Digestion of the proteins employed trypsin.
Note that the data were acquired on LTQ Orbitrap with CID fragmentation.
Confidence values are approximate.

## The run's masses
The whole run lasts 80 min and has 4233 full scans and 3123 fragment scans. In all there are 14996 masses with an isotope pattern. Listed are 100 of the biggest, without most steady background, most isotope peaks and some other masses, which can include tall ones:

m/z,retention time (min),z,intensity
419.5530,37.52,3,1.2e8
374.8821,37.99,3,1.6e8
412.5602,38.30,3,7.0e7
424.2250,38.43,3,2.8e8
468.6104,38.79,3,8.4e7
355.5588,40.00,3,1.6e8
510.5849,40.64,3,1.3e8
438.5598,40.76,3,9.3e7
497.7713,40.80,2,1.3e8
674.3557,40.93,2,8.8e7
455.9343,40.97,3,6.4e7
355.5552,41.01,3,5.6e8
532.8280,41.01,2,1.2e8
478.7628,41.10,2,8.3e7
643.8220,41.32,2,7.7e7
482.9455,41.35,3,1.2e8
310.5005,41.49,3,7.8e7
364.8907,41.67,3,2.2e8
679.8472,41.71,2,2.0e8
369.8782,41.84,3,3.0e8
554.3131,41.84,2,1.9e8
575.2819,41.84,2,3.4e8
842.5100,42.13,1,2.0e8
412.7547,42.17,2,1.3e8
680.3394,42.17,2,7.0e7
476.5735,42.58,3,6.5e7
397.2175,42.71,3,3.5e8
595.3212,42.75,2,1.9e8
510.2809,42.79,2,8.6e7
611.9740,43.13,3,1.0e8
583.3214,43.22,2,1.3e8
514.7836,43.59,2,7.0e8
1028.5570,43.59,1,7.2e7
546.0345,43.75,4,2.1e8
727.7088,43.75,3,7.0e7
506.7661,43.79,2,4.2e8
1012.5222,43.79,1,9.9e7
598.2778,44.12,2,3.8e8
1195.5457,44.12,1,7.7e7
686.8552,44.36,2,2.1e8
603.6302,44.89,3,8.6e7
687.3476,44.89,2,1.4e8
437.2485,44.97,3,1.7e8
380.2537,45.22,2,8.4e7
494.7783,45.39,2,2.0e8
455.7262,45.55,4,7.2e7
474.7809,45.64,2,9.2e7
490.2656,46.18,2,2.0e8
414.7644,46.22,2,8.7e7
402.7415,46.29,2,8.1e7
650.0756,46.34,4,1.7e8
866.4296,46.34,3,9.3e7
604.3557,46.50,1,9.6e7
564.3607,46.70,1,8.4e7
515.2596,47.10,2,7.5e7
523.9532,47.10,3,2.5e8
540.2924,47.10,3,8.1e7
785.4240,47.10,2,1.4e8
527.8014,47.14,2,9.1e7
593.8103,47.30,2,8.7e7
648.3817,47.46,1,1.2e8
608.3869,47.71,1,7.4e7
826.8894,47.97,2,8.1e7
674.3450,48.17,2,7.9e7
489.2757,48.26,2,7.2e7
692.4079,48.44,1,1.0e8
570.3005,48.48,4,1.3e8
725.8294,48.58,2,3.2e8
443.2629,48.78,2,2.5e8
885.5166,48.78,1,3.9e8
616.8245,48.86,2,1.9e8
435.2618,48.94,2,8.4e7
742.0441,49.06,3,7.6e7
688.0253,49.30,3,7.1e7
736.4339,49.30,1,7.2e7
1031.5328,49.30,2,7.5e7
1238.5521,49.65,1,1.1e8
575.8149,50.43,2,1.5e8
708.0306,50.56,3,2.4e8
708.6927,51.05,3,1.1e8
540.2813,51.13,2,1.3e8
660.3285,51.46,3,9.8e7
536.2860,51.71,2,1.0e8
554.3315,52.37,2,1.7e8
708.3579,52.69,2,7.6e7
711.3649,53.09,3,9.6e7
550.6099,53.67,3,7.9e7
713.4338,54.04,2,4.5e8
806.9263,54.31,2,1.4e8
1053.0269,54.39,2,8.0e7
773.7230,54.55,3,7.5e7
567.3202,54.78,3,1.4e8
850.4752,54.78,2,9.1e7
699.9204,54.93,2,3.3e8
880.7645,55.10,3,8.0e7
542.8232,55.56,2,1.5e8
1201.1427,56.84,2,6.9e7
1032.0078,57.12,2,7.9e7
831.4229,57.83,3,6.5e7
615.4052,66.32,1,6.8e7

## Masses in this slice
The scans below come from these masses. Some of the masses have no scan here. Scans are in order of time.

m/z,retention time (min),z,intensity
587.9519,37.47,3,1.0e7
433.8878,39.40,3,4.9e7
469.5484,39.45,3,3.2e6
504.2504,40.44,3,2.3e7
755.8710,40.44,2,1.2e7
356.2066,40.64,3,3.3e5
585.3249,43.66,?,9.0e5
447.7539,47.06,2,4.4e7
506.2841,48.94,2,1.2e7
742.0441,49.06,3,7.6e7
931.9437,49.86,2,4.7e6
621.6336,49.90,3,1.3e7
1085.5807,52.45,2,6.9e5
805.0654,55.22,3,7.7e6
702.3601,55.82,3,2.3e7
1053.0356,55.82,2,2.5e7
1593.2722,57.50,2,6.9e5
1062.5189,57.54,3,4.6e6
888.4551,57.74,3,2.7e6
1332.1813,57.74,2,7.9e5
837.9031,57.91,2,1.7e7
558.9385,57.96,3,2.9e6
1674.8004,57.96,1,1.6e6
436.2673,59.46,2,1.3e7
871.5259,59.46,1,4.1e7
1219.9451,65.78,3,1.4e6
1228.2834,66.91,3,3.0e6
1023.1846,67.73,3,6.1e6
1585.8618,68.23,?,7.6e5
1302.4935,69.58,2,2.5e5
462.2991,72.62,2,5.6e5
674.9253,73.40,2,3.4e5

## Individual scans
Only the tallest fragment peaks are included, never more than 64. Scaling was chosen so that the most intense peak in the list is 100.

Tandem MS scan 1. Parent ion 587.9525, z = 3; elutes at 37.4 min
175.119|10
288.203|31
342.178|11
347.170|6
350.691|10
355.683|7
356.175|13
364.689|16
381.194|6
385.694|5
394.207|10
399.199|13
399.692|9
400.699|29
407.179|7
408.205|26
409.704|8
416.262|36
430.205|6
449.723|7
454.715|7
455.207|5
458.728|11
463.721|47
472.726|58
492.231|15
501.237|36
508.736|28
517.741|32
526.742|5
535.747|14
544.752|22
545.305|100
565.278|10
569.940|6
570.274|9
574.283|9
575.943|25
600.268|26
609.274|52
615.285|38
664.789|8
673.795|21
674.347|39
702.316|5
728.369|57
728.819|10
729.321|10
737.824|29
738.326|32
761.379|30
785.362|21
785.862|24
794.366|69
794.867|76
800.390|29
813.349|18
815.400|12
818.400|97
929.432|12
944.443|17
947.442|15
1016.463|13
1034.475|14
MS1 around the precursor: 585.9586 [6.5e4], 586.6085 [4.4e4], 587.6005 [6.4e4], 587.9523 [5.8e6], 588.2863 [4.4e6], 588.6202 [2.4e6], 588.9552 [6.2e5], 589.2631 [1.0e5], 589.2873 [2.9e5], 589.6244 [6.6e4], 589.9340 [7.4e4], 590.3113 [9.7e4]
Ions assigned: nothing assigned
Call: no confident match

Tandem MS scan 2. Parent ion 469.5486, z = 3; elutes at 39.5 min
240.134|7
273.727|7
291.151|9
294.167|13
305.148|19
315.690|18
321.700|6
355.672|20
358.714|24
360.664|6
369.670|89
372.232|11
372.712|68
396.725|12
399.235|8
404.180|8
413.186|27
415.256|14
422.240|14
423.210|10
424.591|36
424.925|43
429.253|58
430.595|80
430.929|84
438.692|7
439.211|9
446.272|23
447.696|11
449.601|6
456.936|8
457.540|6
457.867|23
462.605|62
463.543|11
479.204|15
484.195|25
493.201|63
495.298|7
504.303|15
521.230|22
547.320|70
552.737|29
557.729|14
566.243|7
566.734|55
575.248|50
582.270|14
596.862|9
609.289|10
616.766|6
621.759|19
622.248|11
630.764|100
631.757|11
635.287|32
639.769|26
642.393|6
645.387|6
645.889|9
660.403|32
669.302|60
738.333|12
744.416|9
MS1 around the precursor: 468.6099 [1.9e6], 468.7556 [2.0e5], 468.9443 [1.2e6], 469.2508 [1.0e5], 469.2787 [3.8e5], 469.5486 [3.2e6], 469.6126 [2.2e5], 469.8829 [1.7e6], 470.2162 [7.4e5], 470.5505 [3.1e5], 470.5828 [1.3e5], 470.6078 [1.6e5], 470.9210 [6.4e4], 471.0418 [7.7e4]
Ions assigned: 422.240 = y3 +M[+15.9949]KK; 738.333 = y6 +SND; 369.670 = y6++; 413.186 = y7++ +S; 639.769 = y12++; 582.270 = b6; 669.302 = b7 +S; 493.201 = b10++ +SND; 630.764 = b12++ +M[+15.9949]K; 360.664 = y6-H2O++; 404.180 = y7-H2O++; 484.195 = b10-H2O++; 621.759 = b12-H2O++; 622.248 = b12-NH3++; 463.543 = p-H2O+++
Call: KDGHSGSSNDM[+15.9949]KK [65%]

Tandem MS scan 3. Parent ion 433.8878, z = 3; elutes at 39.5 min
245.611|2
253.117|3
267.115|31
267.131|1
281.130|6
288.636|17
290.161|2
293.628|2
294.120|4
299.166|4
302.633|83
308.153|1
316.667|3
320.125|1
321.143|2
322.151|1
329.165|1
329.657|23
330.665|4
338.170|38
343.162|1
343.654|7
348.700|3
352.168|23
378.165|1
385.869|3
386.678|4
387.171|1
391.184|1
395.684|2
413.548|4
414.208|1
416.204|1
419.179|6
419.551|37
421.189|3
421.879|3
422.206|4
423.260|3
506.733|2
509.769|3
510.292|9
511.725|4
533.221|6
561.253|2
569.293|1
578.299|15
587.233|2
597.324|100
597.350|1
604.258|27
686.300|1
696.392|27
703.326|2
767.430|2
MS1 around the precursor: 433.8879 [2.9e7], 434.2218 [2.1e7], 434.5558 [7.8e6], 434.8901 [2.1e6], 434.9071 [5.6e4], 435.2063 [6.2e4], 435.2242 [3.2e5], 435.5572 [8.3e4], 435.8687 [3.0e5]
Ions assigned: nothing assigned
Call: unassigned

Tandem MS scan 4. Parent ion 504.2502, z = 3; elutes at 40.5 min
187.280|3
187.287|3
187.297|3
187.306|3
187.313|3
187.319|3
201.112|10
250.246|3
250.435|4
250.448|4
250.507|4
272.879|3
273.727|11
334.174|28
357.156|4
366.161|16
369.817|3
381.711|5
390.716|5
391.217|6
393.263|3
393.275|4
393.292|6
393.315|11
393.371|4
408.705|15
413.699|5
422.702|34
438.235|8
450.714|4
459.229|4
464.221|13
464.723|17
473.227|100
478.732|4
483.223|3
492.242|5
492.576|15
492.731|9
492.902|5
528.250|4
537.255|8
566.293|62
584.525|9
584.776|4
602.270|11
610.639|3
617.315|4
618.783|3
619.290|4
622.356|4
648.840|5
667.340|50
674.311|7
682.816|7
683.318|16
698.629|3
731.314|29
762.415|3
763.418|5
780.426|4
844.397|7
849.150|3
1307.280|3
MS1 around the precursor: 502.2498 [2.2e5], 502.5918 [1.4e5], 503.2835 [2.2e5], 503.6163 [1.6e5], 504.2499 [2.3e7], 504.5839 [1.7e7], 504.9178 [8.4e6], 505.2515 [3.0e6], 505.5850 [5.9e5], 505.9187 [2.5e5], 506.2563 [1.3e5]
Ions assigned: 438.235 = y3 +YQK; 566.293 = y5 +GA; 667.340 = y6 +T; 334.174 = y6++; 780.426 = y7 +I; 390.716 = y7++; 473.227 = b4; 602.270 = b5 +E; 731.314 = b6 +E; 366.161 = b6++; 844.397 = b7 +I; 422.702 = b7++; 537.255 = b10++ +TGA; 618.783 = b11++ +Y; 682.816 = b12++ +Q; 492.242 = y4-NH3; 762.415 = y7-H2O; 381.711 = y7-H2O++; 357.156 = b6-H2O++; 413.699 = b7-H2O++; 464.221 = b8-H2O++; 492.731 = b9-H2O++; 528.250 = b10-H2O++; 619.290 = b11++ M+1
Call: RGVC[+57.0215]EEITGAYQK [99%]

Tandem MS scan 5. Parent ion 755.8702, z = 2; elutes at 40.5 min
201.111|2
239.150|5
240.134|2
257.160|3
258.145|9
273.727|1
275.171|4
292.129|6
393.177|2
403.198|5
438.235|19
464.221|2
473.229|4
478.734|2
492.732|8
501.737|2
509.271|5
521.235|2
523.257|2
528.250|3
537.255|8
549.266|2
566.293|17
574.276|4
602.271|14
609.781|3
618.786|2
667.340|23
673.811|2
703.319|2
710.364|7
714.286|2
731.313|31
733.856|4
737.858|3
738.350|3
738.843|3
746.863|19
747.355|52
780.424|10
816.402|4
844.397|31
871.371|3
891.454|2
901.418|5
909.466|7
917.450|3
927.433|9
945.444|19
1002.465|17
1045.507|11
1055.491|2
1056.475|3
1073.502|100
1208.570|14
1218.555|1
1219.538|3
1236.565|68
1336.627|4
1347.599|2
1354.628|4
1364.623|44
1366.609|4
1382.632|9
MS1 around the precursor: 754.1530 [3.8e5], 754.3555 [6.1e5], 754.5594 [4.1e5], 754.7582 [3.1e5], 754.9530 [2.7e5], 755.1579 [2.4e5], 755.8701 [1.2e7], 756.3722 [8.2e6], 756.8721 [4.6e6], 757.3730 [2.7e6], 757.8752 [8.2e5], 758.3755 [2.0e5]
The same neutral mass as scan 4, in a different charge state and at about the same time. Recurring here: scan 4's b6, b7, b10++, b11++, y3, y5, y6 and y7.
Ions assigned: 275.171 = y2 +QK; 438.235 = y3 +Y; 509.271 = y4 +A; 566.293 = y5 +G; 667.340 = y6 +T; 780.424 = y7 +I; 909.466 = y8 +E; 1354.628 = y12; 473.229 = b4; 602.271 = b5 +E; 731.313 = b6 +E; 844.397 = b7 +I; 945.444 = b8 +T; 1002.465 = b9 +G; 501.737 = b9++; 1073.502 = b10 +A; 537.255 = b10++; 1236.565 = b11 +Y; 618.786 = b11++; 1364.623 = b12 +Q; 257.160 = y2-H2O; 258.145 = y2-NH3; 549.266 = y5-NH3; 891.454 = y8-H2O; 1336.627 = y12-H2O; 714.286 = b6-NH3; 927.433 = b8-H2O; 464.221 = b8-H2O++; 492.732 = b9-H2O++; 1055.491 = b10-H2O; 1056.475 = b10-NH3; 528.250 = b10-H2O++; 1218.555 = b11-H2O; 1219.538 = b11-NH3; 609.781 = b11-H2O++; 1347.599 = b12-NH3; 673.811 = b12-H2O++; 574.276 = a5; 703.319 = a6; 816.402 = a7; 917.450 = a8; 1045.507 = a10; 1208.570 = a11; 746.863 = p-H2O++; 747.355 = p-NH3++; 292.129 = internal YQ; 393.177 = internal TGAY
Call: RGVC[+57.0215]EEITGAYQK [99%]

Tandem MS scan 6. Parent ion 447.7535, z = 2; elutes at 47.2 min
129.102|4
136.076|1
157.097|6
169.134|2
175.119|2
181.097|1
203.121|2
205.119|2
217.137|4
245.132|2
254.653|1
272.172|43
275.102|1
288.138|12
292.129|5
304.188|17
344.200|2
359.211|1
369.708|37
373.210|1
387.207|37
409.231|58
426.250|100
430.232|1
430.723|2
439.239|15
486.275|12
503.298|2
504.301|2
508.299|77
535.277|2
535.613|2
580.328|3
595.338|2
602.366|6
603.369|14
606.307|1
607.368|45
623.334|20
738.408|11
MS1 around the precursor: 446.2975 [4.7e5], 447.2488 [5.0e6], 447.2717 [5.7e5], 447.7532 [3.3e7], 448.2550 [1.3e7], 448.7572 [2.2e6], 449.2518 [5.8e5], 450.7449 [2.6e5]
Ions assigned: 175.119 = y1 +R; 272.172 = y2 +P; 409.231 = y3 +H; 508.299 = y4 +V; 254.653 = y4++; 607.368 = y5 +V; 304.188 = y5++; 738.408 = y6 +M; 369.708 = y6++; 157.097 = b1 +[+43.0058]-L; 288.138 = b2 +M; 387.207 = b3 +V; 486.275 = b4 +V; 623.334 = b5 +H; 129.102 = a1; 359.211 = a3; 595.338 = a5; 439.239 = p-NH3++
Call: [+43.0058]-LMVVHPR [90%]

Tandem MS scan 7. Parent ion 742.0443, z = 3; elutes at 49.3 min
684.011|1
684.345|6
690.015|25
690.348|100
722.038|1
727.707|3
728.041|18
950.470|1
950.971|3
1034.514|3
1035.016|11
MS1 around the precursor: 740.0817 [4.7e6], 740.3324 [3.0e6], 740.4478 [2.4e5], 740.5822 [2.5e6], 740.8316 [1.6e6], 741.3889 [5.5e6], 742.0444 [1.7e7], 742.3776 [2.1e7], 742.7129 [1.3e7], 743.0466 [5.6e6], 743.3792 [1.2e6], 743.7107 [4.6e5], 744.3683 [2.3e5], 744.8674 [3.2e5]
Ions assigned: 950.470 = y16++; 1034.514 = y18++ +PA; 690.015 = y18+++
Call: [+43.0058]-IPAGTTYYLVNPHDHQNLK [40%]

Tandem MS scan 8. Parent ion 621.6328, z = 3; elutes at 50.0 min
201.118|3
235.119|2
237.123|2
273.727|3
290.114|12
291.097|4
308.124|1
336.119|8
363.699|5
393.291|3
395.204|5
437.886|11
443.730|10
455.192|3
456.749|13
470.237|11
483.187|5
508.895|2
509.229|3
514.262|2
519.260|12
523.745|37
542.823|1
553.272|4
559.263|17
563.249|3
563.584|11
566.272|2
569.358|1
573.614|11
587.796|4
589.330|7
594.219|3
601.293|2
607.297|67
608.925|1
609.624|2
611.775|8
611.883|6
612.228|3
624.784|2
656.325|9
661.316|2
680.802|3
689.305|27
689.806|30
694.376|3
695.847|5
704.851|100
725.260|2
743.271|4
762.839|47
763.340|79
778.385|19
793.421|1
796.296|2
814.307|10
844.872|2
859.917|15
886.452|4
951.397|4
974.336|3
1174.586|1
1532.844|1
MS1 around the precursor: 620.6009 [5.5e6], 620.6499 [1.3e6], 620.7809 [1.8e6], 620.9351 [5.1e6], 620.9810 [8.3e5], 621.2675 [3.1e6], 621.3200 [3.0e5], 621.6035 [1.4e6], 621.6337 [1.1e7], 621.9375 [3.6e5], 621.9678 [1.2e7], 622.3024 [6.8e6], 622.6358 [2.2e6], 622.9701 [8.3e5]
Ions assigned: 589.330 = y6; 363.699 = y7++ +H; 456.749 = y9++ +VS; 514.262 = y10++ +D; 1174.586 = y11 +F; 587.796 = y11++; 656.325 = y12++ +H; 704.851 = y13++ +P; 470.237 = y13+++; 778.385 = y14++ +F; 519.260 = y14+++; 859.917 = y15++ +Y; 573.614 = y15+++; 308.124 = b2 +[+43.0058]-TY; 455.192 = b3 +F; 689.305 = b5 +PH; 951.397 = b7 +FD; 695.847 = y13-H2O++; 290.114 = b2-H2O
Call: [+43.0058]-TYFPHFDVSHGSAQVK [90%]

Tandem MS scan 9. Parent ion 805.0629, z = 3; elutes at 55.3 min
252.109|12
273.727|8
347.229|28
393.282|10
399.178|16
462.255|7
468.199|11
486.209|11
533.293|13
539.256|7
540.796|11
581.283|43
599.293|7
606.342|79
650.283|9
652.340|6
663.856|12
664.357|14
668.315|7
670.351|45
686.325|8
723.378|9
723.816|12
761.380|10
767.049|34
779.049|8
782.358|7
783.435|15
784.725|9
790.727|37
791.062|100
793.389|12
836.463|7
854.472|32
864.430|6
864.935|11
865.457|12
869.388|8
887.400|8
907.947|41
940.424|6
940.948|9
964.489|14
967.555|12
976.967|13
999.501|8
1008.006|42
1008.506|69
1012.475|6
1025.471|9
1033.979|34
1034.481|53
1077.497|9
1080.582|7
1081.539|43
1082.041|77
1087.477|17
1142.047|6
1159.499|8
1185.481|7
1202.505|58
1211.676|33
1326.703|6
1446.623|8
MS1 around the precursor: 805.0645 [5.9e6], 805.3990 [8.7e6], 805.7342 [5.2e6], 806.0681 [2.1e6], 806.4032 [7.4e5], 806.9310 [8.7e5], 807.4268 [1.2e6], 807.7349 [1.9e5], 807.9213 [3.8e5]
Ions assigned: 347.229 = y3 +SKL; 462.255 = y4 +D; 533.293 = y5 +A; 670.351 = y6 +H; 783.435 = y7 +I; 854.472 = y8 +A; 967.555 = y9 +I; 1211.676 = y11 +PF; 606.342 = y11++; 1326.703 = y12 +D; 663.856 = y12++; 864.430 = y16++; 907.947 = y17++ +S; 964.489 = y18++ +I; 1008.006 = y19++ +S; 1081.539 = y20++ +F; 767.049 = y21+++ +H; 252.109 = b2 +[+43.0058]-AH; 399.178 = b3 +F; 486.209 = b4 +S; 599.293 = b5 +I; 686.325 = b6 +S; 887.400 = b8 +NS; 1087.477 = b10 +AE; 1202.505 = b11 +D; 650.283 = b12++ +P; 1446.623 = b13 +F; 723.816 = b13++; 940.948 = b17++; 1033.979 = b19++ +AD; 1077.497 = b20++ +S; 652.340 = y6-H2O; 836.463 = y8-H2O; 999.501 = y19-NH3++; 468.199 = b4-H2O; 581.283 = b5-H2O; 668.315 = b6-H2O; 782.358 = b7-H2O; 869.388 = b8-H2O; 940.424 = b9-H2O; 1185.481 = b11-NH3; 1025.471 = b19-NH3++; 664.357 = y12++ M+1; 864.935 = y16++ M+1; 1008.506 = y19++ M+1; 1034.481 = b19++ M+1; 1082.041 = y20++ M+1
Call: [+43.0058]-AHFSISNSAEDPFIAIHADSKL [80%]

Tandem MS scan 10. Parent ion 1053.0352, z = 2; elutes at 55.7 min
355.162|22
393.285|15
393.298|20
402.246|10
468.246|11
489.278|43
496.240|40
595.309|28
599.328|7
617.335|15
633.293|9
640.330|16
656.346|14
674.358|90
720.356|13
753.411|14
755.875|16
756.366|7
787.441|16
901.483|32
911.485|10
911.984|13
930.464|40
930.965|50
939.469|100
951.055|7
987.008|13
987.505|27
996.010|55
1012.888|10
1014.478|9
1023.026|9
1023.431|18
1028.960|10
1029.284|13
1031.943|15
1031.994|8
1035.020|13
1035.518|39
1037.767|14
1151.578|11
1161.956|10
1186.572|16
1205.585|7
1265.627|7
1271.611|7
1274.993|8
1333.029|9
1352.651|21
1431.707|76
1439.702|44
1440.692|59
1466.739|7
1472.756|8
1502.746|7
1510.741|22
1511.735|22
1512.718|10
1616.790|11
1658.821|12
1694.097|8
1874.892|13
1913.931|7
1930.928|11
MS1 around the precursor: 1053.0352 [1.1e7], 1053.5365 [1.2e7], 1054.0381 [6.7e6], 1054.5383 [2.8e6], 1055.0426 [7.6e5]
Ions assigned: 402.246 = y3 +QVR; 489.278 = y4 +S; 617.335 = y5 +Q; 674.358 = y6 +G; 787.441 = y7 +L; 901.483 = y8 +N; 1151.578 = y10 +SY; 1265.627 = y11 +N; 1352.651 = y12 +S; 939.469 = y17++; 996.010 = y18++ +I; 640.330 = b6; 753.411 = b7 +L; 1431.707 = b13; 1616.790 = b15 +GQ; 599.328 = y5-H2O; 656.346 = y6-H2O; 930.464 = y17-H2O++; 930.965 = y17-NH3++; 987.008 = y18-H2O++; 987.505 = y18-NH3++; 1186.572 = b11-H2O; 1913.931 = b18-NH3
Call: [+43.0058]-AIPSEVLSNSYNLGQSQVR [85%]

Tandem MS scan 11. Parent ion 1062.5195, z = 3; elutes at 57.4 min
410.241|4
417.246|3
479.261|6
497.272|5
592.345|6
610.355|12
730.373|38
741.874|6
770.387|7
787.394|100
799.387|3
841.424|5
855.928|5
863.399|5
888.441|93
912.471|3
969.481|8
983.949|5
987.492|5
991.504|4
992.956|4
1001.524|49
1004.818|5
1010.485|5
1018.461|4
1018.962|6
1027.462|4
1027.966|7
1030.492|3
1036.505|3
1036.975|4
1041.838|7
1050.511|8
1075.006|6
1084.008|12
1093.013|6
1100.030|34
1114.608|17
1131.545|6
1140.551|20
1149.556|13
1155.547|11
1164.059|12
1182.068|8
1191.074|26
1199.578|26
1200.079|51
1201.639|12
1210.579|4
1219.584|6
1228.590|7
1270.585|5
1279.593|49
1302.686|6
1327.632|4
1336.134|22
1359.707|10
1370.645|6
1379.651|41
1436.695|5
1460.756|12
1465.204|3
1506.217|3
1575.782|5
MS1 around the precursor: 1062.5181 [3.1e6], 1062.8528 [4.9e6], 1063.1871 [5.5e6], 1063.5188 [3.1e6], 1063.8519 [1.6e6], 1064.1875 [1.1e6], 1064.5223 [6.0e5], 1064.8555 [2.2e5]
Ions assigned: 417.246 = y3 +EIR; 730.373 = y6 +PSE; 787.394 = y7 +G; 888.441 = y8 +T; 1001.524 = y9 +I; 1114.608 = y10 +L; 1201.639 = y11 +S; 1302.686 = y12 +T; 1359.707 = y13 +G; 1460.756 = y14 +T; 799.387 = y15++ +D[+21.9819]; 855.928 = y16++ +L; 912.471 = y17++ +I; 991.504 = y19++ +SA; 1100.030 = y21++ +GC[+57.0215]; 1164.059 = y22++ +Q; 1199.578 = y23++ +A; 1279.593 = y24++ +C[+57.0215]; 1336.134 = y25++ +L; 1379.651 = y26++ +S; 1010.485 = y29+++ +TGL; 987.492 = b10; 1155.547 = y22-NH3++; 1191.074 = y23-NH3++; 1270.585 = y24-H2O++; 1327.632 = y25-NH3++; 1370.645 = y26-H2O++; 1506.217 = y29-H2O++; 410.241 = b5-H2O; 497.272 = b6-H2O; 610.355 = b7-H2O; 770.387 = b8-H2O; 841.424 = b9-H2O; 969.481 = b10-H2O; 1200.079 = y23++ M+1
Call: VGTGLSLC[+57.0215]AQGC[+57.0215]SAILDTGTSLITGPSEEIR plus a sodium ion in place of a proton (+21.982 Da), site not determined [90%]

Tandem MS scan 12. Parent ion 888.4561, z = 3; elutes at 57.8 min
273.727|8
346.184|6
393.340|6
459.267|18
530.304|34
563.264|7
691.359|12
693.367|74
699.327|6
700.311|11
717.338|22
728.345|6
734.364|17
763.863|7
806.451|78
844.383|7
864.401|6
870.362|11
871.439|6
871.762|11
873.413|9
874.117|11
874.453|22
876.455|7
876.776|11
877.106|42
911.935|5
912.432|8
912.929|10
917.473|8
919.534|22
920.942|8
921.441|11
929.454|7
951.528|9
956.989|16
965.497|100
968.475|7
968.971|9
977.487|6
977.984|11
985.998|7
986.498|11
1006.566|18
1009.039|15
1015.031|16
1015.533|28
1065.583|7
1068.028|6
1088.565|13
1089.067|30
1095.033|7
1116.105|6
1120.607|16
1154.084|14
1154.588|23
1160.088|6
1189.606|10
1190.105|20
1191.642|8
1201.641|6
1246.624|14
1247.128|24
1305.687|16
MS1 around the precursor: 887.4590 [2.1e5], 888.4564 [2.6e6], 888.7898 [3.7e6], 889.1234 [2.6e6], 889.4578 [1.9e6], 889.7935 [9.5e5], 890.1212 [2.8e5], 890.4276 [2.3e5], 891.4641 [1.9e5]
Ions assigned: 346.184 = y3 +NGR; 459.267 = y4 +L; 530.304 = y5 +A; 693.367 = y6 +Y; 806.451 = y7 +I; 919.534 = y8 +I; 1006.566 = y9 +S; 1120.607 = y10 +N; 1191.642 = y11 +A; 1305.687 = y12 +N; 965.497 = y17++; 1015.031 = y18++ +V; 1088.565 = y19++ +F; 1154.084 = y20++ +M; 1189.606 = y21++ +A; 1246.624 = y22++ +N; 734.364 = b6; 968.475 = b8 +PH; 929.454 = b16++; 985.998 = b17++ +I; 956.989 = y17-NH3++; 717.338 = b6-NH3; 728.345 = b12-NH3++; 763.863 = b13-NH3++; 864.401 = b15-NH3++; 920.942 = b16-NH3++; 977.487 = b17-NH3++; 921.441 = b16-NH3++ M+1; 977.984 = b17-NH3++ M+1; 986.498 = b17++ M+1; 1015.533 = y18++ M+1; 1089.067 = y19++ M+1; 1154.588 = y20++ M+1; 1190.105 = y21++ M+1; 1247.128 = y22++ M+1
Call: [+43.0058]-KNAMFVPHYNLNANSIIYALNGR [85%]

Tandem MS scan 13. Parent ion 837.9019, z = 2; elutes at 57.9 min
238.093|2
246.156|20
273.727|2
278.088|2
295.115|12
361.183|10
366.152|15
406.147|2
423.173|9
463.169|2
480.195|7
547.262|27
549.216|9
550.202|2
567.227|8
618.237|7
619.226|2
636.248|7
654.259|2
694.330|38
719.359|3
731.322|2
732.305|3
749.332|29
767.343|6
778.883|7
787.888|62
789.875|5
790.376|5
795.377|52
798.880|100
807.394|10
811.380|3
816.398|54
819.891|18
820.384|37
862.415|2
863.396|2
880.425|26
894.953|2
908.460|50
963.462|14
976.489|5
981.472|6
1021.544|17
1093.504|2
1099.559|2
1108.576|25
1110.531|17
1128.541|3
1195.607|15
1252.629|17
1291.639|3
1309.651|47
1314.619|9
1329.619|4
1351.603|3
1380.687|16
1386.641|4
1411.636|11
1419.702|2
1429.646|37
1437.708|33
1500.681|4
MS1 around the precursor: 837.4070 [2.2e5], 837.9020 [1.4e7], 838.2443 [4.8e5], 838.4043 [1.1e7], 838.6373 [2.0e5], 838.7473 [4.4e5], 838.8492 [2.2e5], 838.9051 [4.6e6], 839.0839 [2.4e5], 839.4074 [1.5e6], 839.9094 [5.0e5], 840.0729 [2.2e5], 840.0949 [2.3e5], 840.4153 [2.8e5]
Ions assigned: 246.156 = y2 +AR; 361.183 = y3 +D; 547.262 = y4 +W; 694.330 = y5 +F; 795.377 = y6 +T; 908.460 = y7 +L; 1021.544 = y8 +I; 1108.576 = y9 +S; 1195.607 = y10 +S; 1252.629 = y11 +G; 1309.651 = y12 +G; 1380.687 = y13 +A; 1437.708 = y14 +G; 719.359 = y14++; 787.888 = y15++ +H; 238.093 = b2 +[+43.0058]-GH; 295.115 = b3 +G; 366.152 = b4 +A; 423.173 = b5 +G; 480.195 = b6 +G; 567.227 = b7 +S; 654.259 = b8 +S; 767.343 = b9 +I; 880.425 = b10 +L; 981.472 = b11 +T; 1128.541 = b12 +F; 1314.619 = b13 +W; 1429.646 = b14 +D; 1500.681 = b15 +A; 1291.639 = y12-H2O; 1419.702 = y14-H2O; 778.883 = y15-H2O++; 549.216 = b7-H2O; 636.248 = b8-H2O; 749.332 = b9-H2O; 862.415 = b10-H2O; 963.462 = b11-H2O; 1110.531 = b12-H2O; 1411.636 = b14-H2O
Call: [+43.0058]-GHGAGGSSILTFWDAR [85%]

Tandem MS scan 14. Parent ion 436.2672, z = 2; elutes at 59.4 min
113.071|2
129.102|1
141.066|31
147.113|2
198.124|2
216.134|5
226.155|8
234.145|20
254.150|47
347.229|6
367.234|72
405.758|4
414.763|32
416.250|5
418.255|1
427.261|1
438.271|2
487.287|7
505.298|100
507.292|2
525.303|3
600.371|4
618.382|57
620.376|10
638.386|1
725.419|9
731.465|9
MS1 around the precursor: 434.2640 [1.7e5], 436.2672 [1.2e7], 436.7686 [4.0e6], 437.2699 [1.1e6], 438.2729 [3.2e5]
Ions assigned: 147.113 = y1 +K; 234.145 = y2 +S; 347.229 = y3 +L; 505.298 = y5 +GT; 618.382 = y6 +L; 254.150 = b2 +[+43.0058]-LP; 367.234 = b3 +L; 525.303 = b5 +GT; 638.386 = b6 +L; 725.419 = b7 +S; 216.134 = y2-H2O; 487.287 = y5-H2O; 600.371 = y6-H2O; 507.292 = b5-H2O; 620.376 = b6-H2O; 129.102 = a1; 226.155 = a2; 427.261 = p-H2O++
Call: [+43.0058]-LPLGTLSK [85%]

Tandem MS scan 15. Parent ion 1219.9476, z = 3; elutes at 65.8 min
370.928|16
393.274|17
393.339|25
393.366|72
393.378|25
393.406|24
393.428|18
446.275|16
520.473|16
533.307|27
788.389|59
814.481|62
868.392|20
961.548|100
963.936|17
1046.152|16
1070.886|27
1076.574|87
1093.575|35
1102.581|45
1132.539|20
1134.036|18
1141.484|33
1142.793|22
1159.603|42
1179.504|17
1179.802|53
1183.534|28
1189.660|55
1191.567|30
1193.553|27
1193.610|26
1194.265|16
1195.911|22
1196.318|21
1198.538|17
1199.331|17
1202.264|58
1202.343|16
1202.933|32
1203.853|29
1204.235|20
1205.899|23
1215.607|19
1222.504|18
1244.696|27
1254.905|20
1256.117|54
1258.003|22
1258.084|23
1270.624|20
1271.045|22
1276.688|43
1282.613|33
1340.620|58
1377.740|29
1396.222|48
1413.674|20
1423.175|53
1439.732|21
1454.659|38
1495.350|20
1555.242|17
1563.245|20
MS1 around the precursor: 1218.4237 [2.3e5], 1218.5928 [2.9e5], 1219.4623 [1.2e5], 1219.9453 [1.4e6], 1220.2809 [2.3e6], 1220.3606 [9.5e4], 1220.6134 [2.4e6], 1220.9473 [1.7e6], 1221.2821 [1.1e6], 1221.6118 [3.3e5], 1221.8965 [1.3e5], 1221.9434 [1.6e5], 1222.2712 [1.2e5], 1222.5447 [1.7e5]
Ions assigned: nothing assigned
Call: no reliable match

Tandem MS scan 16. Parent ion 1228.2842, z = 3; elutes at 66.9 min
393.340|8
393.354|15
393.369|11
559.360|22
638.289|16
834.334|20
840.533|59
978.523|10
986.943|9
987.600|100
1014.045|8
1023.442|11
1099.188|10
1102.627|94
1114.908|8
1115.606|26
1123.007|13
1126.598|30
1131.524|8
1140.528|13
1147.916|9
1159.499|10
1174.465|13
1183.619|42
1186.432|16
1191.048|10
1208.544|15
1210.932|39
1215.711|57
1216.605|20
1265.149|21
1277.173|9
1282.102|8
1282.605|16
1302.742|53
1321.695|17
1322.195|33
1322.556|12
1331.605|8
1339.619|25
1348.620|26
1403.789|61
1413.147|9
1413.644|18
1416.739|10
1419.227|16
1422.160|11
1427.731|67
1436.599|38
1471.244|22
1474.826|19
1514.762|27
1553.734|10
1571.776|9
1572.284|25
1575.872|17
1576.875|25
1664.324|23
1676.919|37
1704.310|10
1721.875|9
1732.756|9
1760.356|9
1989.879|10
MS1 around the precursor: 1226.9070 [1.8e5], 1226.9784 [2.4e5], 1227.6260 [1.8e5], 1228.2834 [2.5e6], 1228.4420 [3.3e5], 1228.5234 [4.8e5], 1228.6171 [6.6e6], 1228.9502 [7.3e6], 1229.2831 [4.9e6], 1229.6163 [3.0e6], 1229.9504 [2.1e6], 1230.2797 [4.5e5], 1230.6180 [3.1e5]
Ions assigned: nothing assigned
Call: not identified

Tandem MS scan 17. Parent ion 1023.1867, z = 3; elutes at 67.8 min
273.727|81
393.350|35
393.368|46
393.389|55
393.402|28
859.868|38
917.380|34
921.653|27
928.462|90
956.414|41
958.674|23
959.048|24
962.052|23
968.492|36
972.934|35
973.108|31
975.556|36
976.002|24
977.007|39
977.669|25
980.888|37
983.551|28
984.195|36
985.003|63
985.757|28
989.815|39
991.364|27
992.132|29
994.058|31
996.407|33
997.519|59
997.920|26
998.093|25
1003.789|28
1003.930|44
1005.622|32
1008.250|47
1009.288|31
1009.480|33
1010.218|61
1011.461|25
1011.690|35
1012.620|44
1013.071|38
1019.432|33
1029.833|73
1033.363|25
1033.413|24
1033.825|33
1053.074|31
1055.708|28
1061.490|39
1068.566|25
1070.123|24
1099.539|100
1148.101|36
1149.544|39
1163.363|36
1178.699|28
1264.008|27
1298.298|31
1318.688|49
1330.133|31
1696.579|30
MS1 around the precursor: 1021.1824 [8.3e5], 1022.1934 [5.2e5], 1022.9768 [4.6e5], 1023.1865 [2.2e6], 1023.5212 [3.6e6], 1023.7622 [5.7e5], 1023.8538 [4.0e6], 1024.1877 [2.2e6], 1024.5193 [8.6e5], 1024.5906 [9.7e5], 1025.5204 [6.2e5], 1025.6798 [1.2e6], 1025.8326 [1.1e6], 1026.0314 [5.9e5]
Ions assigned: 1099.539 = y9; 977.007 = y18++; 1148.101 = y22++; 1318.688 = y25++ +PMI; 968.492 = y18-NH3++
Call: TNDTPMIGTLAGANSLLNALPEEVIQHTF [55%]

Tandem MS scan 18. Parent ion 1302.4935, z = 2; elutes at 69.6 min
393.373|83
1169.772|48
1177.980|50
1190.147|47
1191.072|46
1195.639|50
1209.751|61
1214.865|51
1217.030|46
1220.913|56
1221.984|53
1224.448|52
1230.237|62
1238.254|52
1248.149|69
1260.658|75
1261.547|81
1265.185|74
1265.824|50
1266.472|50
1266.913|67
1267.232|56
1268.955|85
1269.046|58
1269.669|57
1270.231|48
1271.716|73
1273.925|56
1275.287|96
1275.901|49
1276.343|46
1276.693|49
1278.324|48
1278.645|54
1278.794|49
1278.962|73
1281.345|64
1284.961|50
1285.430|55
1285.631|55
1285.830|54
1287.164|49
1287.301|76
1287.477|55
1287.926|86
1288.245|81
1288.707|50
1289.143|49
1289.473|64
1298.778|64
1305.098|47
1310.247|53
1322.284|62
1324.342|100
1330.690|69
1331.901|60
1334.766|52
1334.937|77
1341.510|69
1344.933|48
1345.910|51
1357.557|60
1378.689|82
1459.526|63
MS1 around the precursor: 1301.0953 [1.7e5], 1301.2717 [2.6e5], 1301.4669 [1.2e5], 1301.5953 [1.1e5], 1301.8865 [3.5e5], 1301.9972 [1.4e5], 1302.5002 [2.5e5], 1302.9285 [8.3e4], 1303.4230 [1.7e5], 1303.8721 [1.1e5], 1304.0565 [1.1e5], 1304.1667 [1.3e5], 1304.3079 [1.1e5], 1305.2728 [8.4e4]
Ions assigned: nothing assigned
Call: no peptide assigned

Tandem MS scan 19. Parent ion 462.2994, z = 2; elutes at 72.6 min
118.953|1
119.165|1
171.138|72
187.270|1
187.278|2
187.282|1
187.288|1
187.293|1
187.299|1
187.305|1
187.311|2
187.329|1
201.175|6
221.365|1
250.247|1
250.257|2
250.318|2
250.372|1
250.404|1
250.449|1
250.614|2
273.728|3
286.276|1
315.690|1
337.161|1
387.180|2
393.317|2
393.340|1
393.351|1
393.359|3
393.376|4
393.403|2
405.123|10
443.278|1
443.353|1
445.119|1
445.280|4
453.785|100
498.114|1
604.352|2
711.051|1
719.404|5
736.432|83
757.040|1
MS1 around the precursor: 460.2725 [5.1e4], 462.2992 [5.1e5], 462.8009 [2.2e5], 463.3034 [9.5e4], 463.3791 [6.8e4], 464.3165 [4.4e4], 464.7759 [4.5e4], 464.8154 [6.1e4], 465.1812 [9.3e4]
Ions assigned: nothing assigned
Call: no peptide assigned

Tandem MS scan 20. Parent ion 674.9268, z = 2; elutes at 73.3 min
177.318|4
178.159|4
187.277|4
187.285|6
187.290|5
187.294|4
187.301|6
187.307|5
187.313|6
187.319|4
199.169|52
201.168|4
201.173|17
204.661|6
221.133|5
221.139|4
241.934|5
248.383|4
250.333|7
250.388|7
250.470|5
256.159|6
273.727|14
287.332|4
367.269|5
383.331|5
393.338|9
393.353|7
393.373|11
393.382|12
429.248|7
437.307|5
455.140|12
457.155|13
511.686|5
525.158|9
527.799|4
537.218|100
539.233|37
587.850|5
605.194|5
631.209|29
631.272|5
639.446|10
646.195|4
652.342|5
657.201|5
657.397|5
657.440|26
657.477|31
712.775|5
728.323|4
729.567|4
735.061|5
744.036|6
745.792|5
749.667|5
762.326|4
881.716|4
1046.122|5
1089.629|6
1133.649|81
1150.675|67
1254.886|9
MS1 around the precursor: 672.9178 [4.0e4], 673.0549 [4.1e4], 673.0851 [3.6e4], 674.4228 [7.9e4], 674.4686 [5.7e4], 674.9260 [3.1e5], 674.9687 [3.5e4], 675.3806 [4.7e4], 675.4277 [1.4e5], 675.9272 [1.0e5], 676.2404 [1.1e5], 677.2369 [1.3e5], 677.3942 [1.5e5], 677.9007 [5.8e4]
Ions assigned: nothing assigned
Call: no confident match

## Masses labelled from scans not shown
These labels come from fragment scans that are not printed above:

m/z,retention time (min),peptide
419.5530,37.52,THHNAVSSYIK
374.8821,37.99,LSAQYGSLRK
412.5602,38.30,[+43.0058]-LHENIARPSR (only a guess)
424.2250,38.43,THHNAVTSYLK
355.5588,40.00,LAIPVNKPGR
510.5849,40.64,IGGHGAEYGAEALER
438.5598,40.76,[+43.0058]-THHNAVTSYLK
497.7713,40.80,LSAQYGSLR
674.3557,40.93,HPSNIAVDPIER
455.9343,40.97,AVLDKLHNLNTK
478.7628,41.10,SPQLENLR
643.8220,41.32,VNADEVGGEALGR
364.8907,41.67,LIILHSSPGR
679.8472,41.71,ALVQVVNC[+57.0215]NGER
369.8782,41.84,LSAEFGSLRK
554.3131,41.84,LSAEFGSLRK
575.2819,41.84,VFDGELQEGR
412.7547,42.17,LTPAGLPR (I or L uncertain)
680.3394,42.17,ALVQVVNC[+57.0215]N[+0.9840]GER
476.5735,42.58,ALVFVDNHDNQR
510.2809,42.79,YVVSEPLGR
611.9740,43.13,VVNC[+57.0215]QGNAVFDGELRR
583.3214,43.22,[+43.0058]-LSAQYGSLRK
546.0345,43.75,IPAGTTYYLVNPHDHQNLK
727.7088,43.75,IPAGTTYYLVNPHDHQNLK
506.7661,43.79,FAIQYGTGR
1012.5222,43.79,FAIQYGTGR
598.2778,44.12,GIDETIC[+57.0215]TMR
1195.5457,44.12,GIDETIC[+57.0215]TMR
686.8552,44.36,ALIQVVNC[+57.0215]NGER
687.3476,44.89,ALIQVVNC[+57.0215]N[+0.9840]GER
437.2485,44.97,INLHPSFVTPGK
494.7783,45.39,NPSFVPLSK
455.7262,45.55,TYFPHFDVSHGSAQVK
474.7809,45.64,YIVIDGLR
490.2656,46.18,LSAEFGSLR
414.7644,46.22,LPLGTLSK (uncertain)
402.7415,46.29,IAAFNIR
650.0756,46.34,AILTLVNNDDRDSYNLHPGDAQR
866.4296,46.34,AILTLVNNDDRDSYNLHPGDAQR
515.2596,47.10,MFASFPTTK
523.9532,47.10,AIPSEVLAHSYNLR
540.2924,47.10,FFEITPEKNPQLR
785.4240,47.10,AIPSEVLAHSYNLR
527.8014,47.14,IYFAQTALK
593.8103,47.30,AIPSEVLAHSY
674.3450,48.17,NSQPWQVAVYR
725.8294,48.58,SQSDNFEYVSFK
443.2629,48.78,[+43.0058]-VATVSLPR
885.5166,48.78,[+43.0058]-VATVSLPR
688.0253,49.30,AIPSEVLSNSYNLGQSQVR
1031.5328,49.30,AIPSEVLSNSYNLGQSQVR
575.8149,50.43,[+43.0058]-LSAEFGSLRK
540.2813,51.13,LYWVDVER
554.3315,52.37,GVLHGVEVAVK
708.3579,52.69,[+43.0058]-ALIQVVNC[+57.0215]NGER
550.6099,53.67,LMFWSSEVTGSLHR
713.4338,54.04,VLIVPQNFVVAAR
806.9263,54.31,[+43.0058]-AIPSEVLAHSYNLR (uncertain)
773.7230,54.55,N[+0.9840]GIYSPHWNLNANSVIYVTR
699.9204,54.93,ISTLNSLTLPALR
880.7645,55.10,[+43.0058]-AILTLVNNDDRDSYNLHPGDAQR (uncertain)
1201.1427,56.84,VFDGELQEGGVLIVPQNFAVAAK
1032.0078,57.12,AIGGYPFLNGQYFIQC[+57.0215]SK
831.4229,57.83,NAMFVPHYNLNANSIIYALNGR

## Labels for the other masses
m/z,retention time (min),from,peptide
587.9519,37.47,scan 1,unknown
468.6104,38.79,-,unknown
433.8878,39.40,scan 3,unknown
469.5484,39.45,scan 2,KDGHSGSSNDM[+15.9949]KK (uncertain)
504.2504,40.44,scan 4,RGVC[+57.0215]EEITGAYQK
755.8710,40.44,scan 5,RGVC[+57.0215]EEITGAYQK
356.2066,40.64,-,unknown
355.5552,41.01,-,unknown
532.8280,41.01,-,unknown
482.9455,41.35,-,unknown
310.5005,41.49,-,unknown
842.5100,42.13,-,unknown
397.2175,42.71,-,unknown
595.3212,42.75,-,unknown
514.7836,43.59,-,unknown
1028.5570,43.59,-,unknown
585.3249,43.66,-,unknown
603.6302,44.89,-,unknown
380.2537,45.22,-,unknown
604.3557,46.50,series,"likely an ethoxylated polymer, one of a series 44.026 Da apart in neutral mass"
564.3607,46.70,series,"likely an ethoxylated polymer, one of a series 44.026 Da apart in neutral mass"
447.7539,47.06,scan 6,[+43.0058]-LMVVHPR
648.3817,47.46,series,"likely an ethoxylated polymer, one of a series 44.026 Da apart in neutral mass"
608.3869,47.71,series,"likely an ethoxylated polymer, one of a series 44.026 Da apart in neutral mass"
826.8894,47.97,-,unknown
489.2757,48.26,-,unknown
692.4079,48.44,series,"likely an ethoxylated polymer, one of a series 44.026 Da apart in neutral mass"
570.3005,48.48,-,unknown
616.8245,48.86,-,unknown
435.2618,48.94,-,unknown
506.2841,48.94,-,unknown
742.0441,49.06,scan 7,[+43.0058]-IPAGTTYYLVNPHDHQNLK (only a guess)
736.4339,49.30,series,"likely an ethoxylated polymer, one of a series 44.026 Da apart in neutral mass"
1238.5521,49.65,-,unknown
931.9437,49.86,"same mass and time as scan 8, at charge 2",[+43.0058]-TYFPHFDVSHGSAQVK
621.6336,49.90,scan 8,[+43.0058]-TYFPHFDVSHGSAQVK
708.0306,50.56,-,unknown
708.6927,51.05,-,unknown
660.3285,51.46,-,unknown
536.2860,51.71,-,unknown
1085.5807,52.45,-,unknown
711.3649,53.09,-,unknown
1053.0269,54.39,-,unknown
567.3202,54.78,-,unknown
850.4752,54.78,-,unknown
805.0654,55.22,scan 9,[+43.0058]-AHFSISNSAEDPFIAIHADSKL (uncertain)
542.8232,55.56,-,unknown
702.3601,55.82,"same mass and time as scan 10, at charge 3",[+43.0058]-AIPSEVLSNSYNLGQSQVR
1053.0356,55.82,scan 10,[+43.0058]-AIPSEVLSNSYNLGQSQVR
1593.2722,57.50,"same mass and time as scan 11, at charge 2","VGTGLSLC[+57.0215]AQGC[+57.0215]SAILDTGTSLITGPSEEIR, carrying a sodium ion in place of a proton (+21.982 Da) at an undetermined site"
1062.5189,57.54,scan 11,VGTGLSLC[+57.0215]AQGC[+57.0215]SAILDTGTSLITGPSEEIR with a sodium ion in place of a proton (+21.982 Da) (unlocalised)
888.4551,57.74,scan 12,[+43.0058]-KNAMFVPHYNLNANSIIYALNGR
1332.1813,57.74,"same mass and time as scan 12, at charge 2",[+43.0058]-KNAMFVPHYNLNANSIIYALNGR
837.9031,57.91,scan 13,[+43.0058]-GHGAGGSSILTFWDAR
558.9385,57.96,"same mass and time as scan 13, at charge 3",[+43.0058]-GHGAGGSSILTFWDAR
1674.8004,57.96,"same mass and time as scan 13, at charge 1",[+43.0058]-GHGAGGSSILTFWDAR
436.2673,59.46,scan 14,[+43.0058]-LPLGTLSK
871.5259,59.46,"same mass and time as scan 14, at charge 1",[+43.0058]-LPLGTLSK
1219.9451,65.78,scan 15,unknown
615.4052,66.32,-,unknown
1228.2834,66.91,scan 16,unknown
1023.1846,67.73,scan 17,TNDTPMIGTLAGANSLLNALPEEVIQHTF (uncertain)
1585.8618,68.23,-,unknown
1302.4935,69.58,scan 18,unknown
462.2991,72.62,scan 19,unknown
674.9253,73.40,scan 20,unknown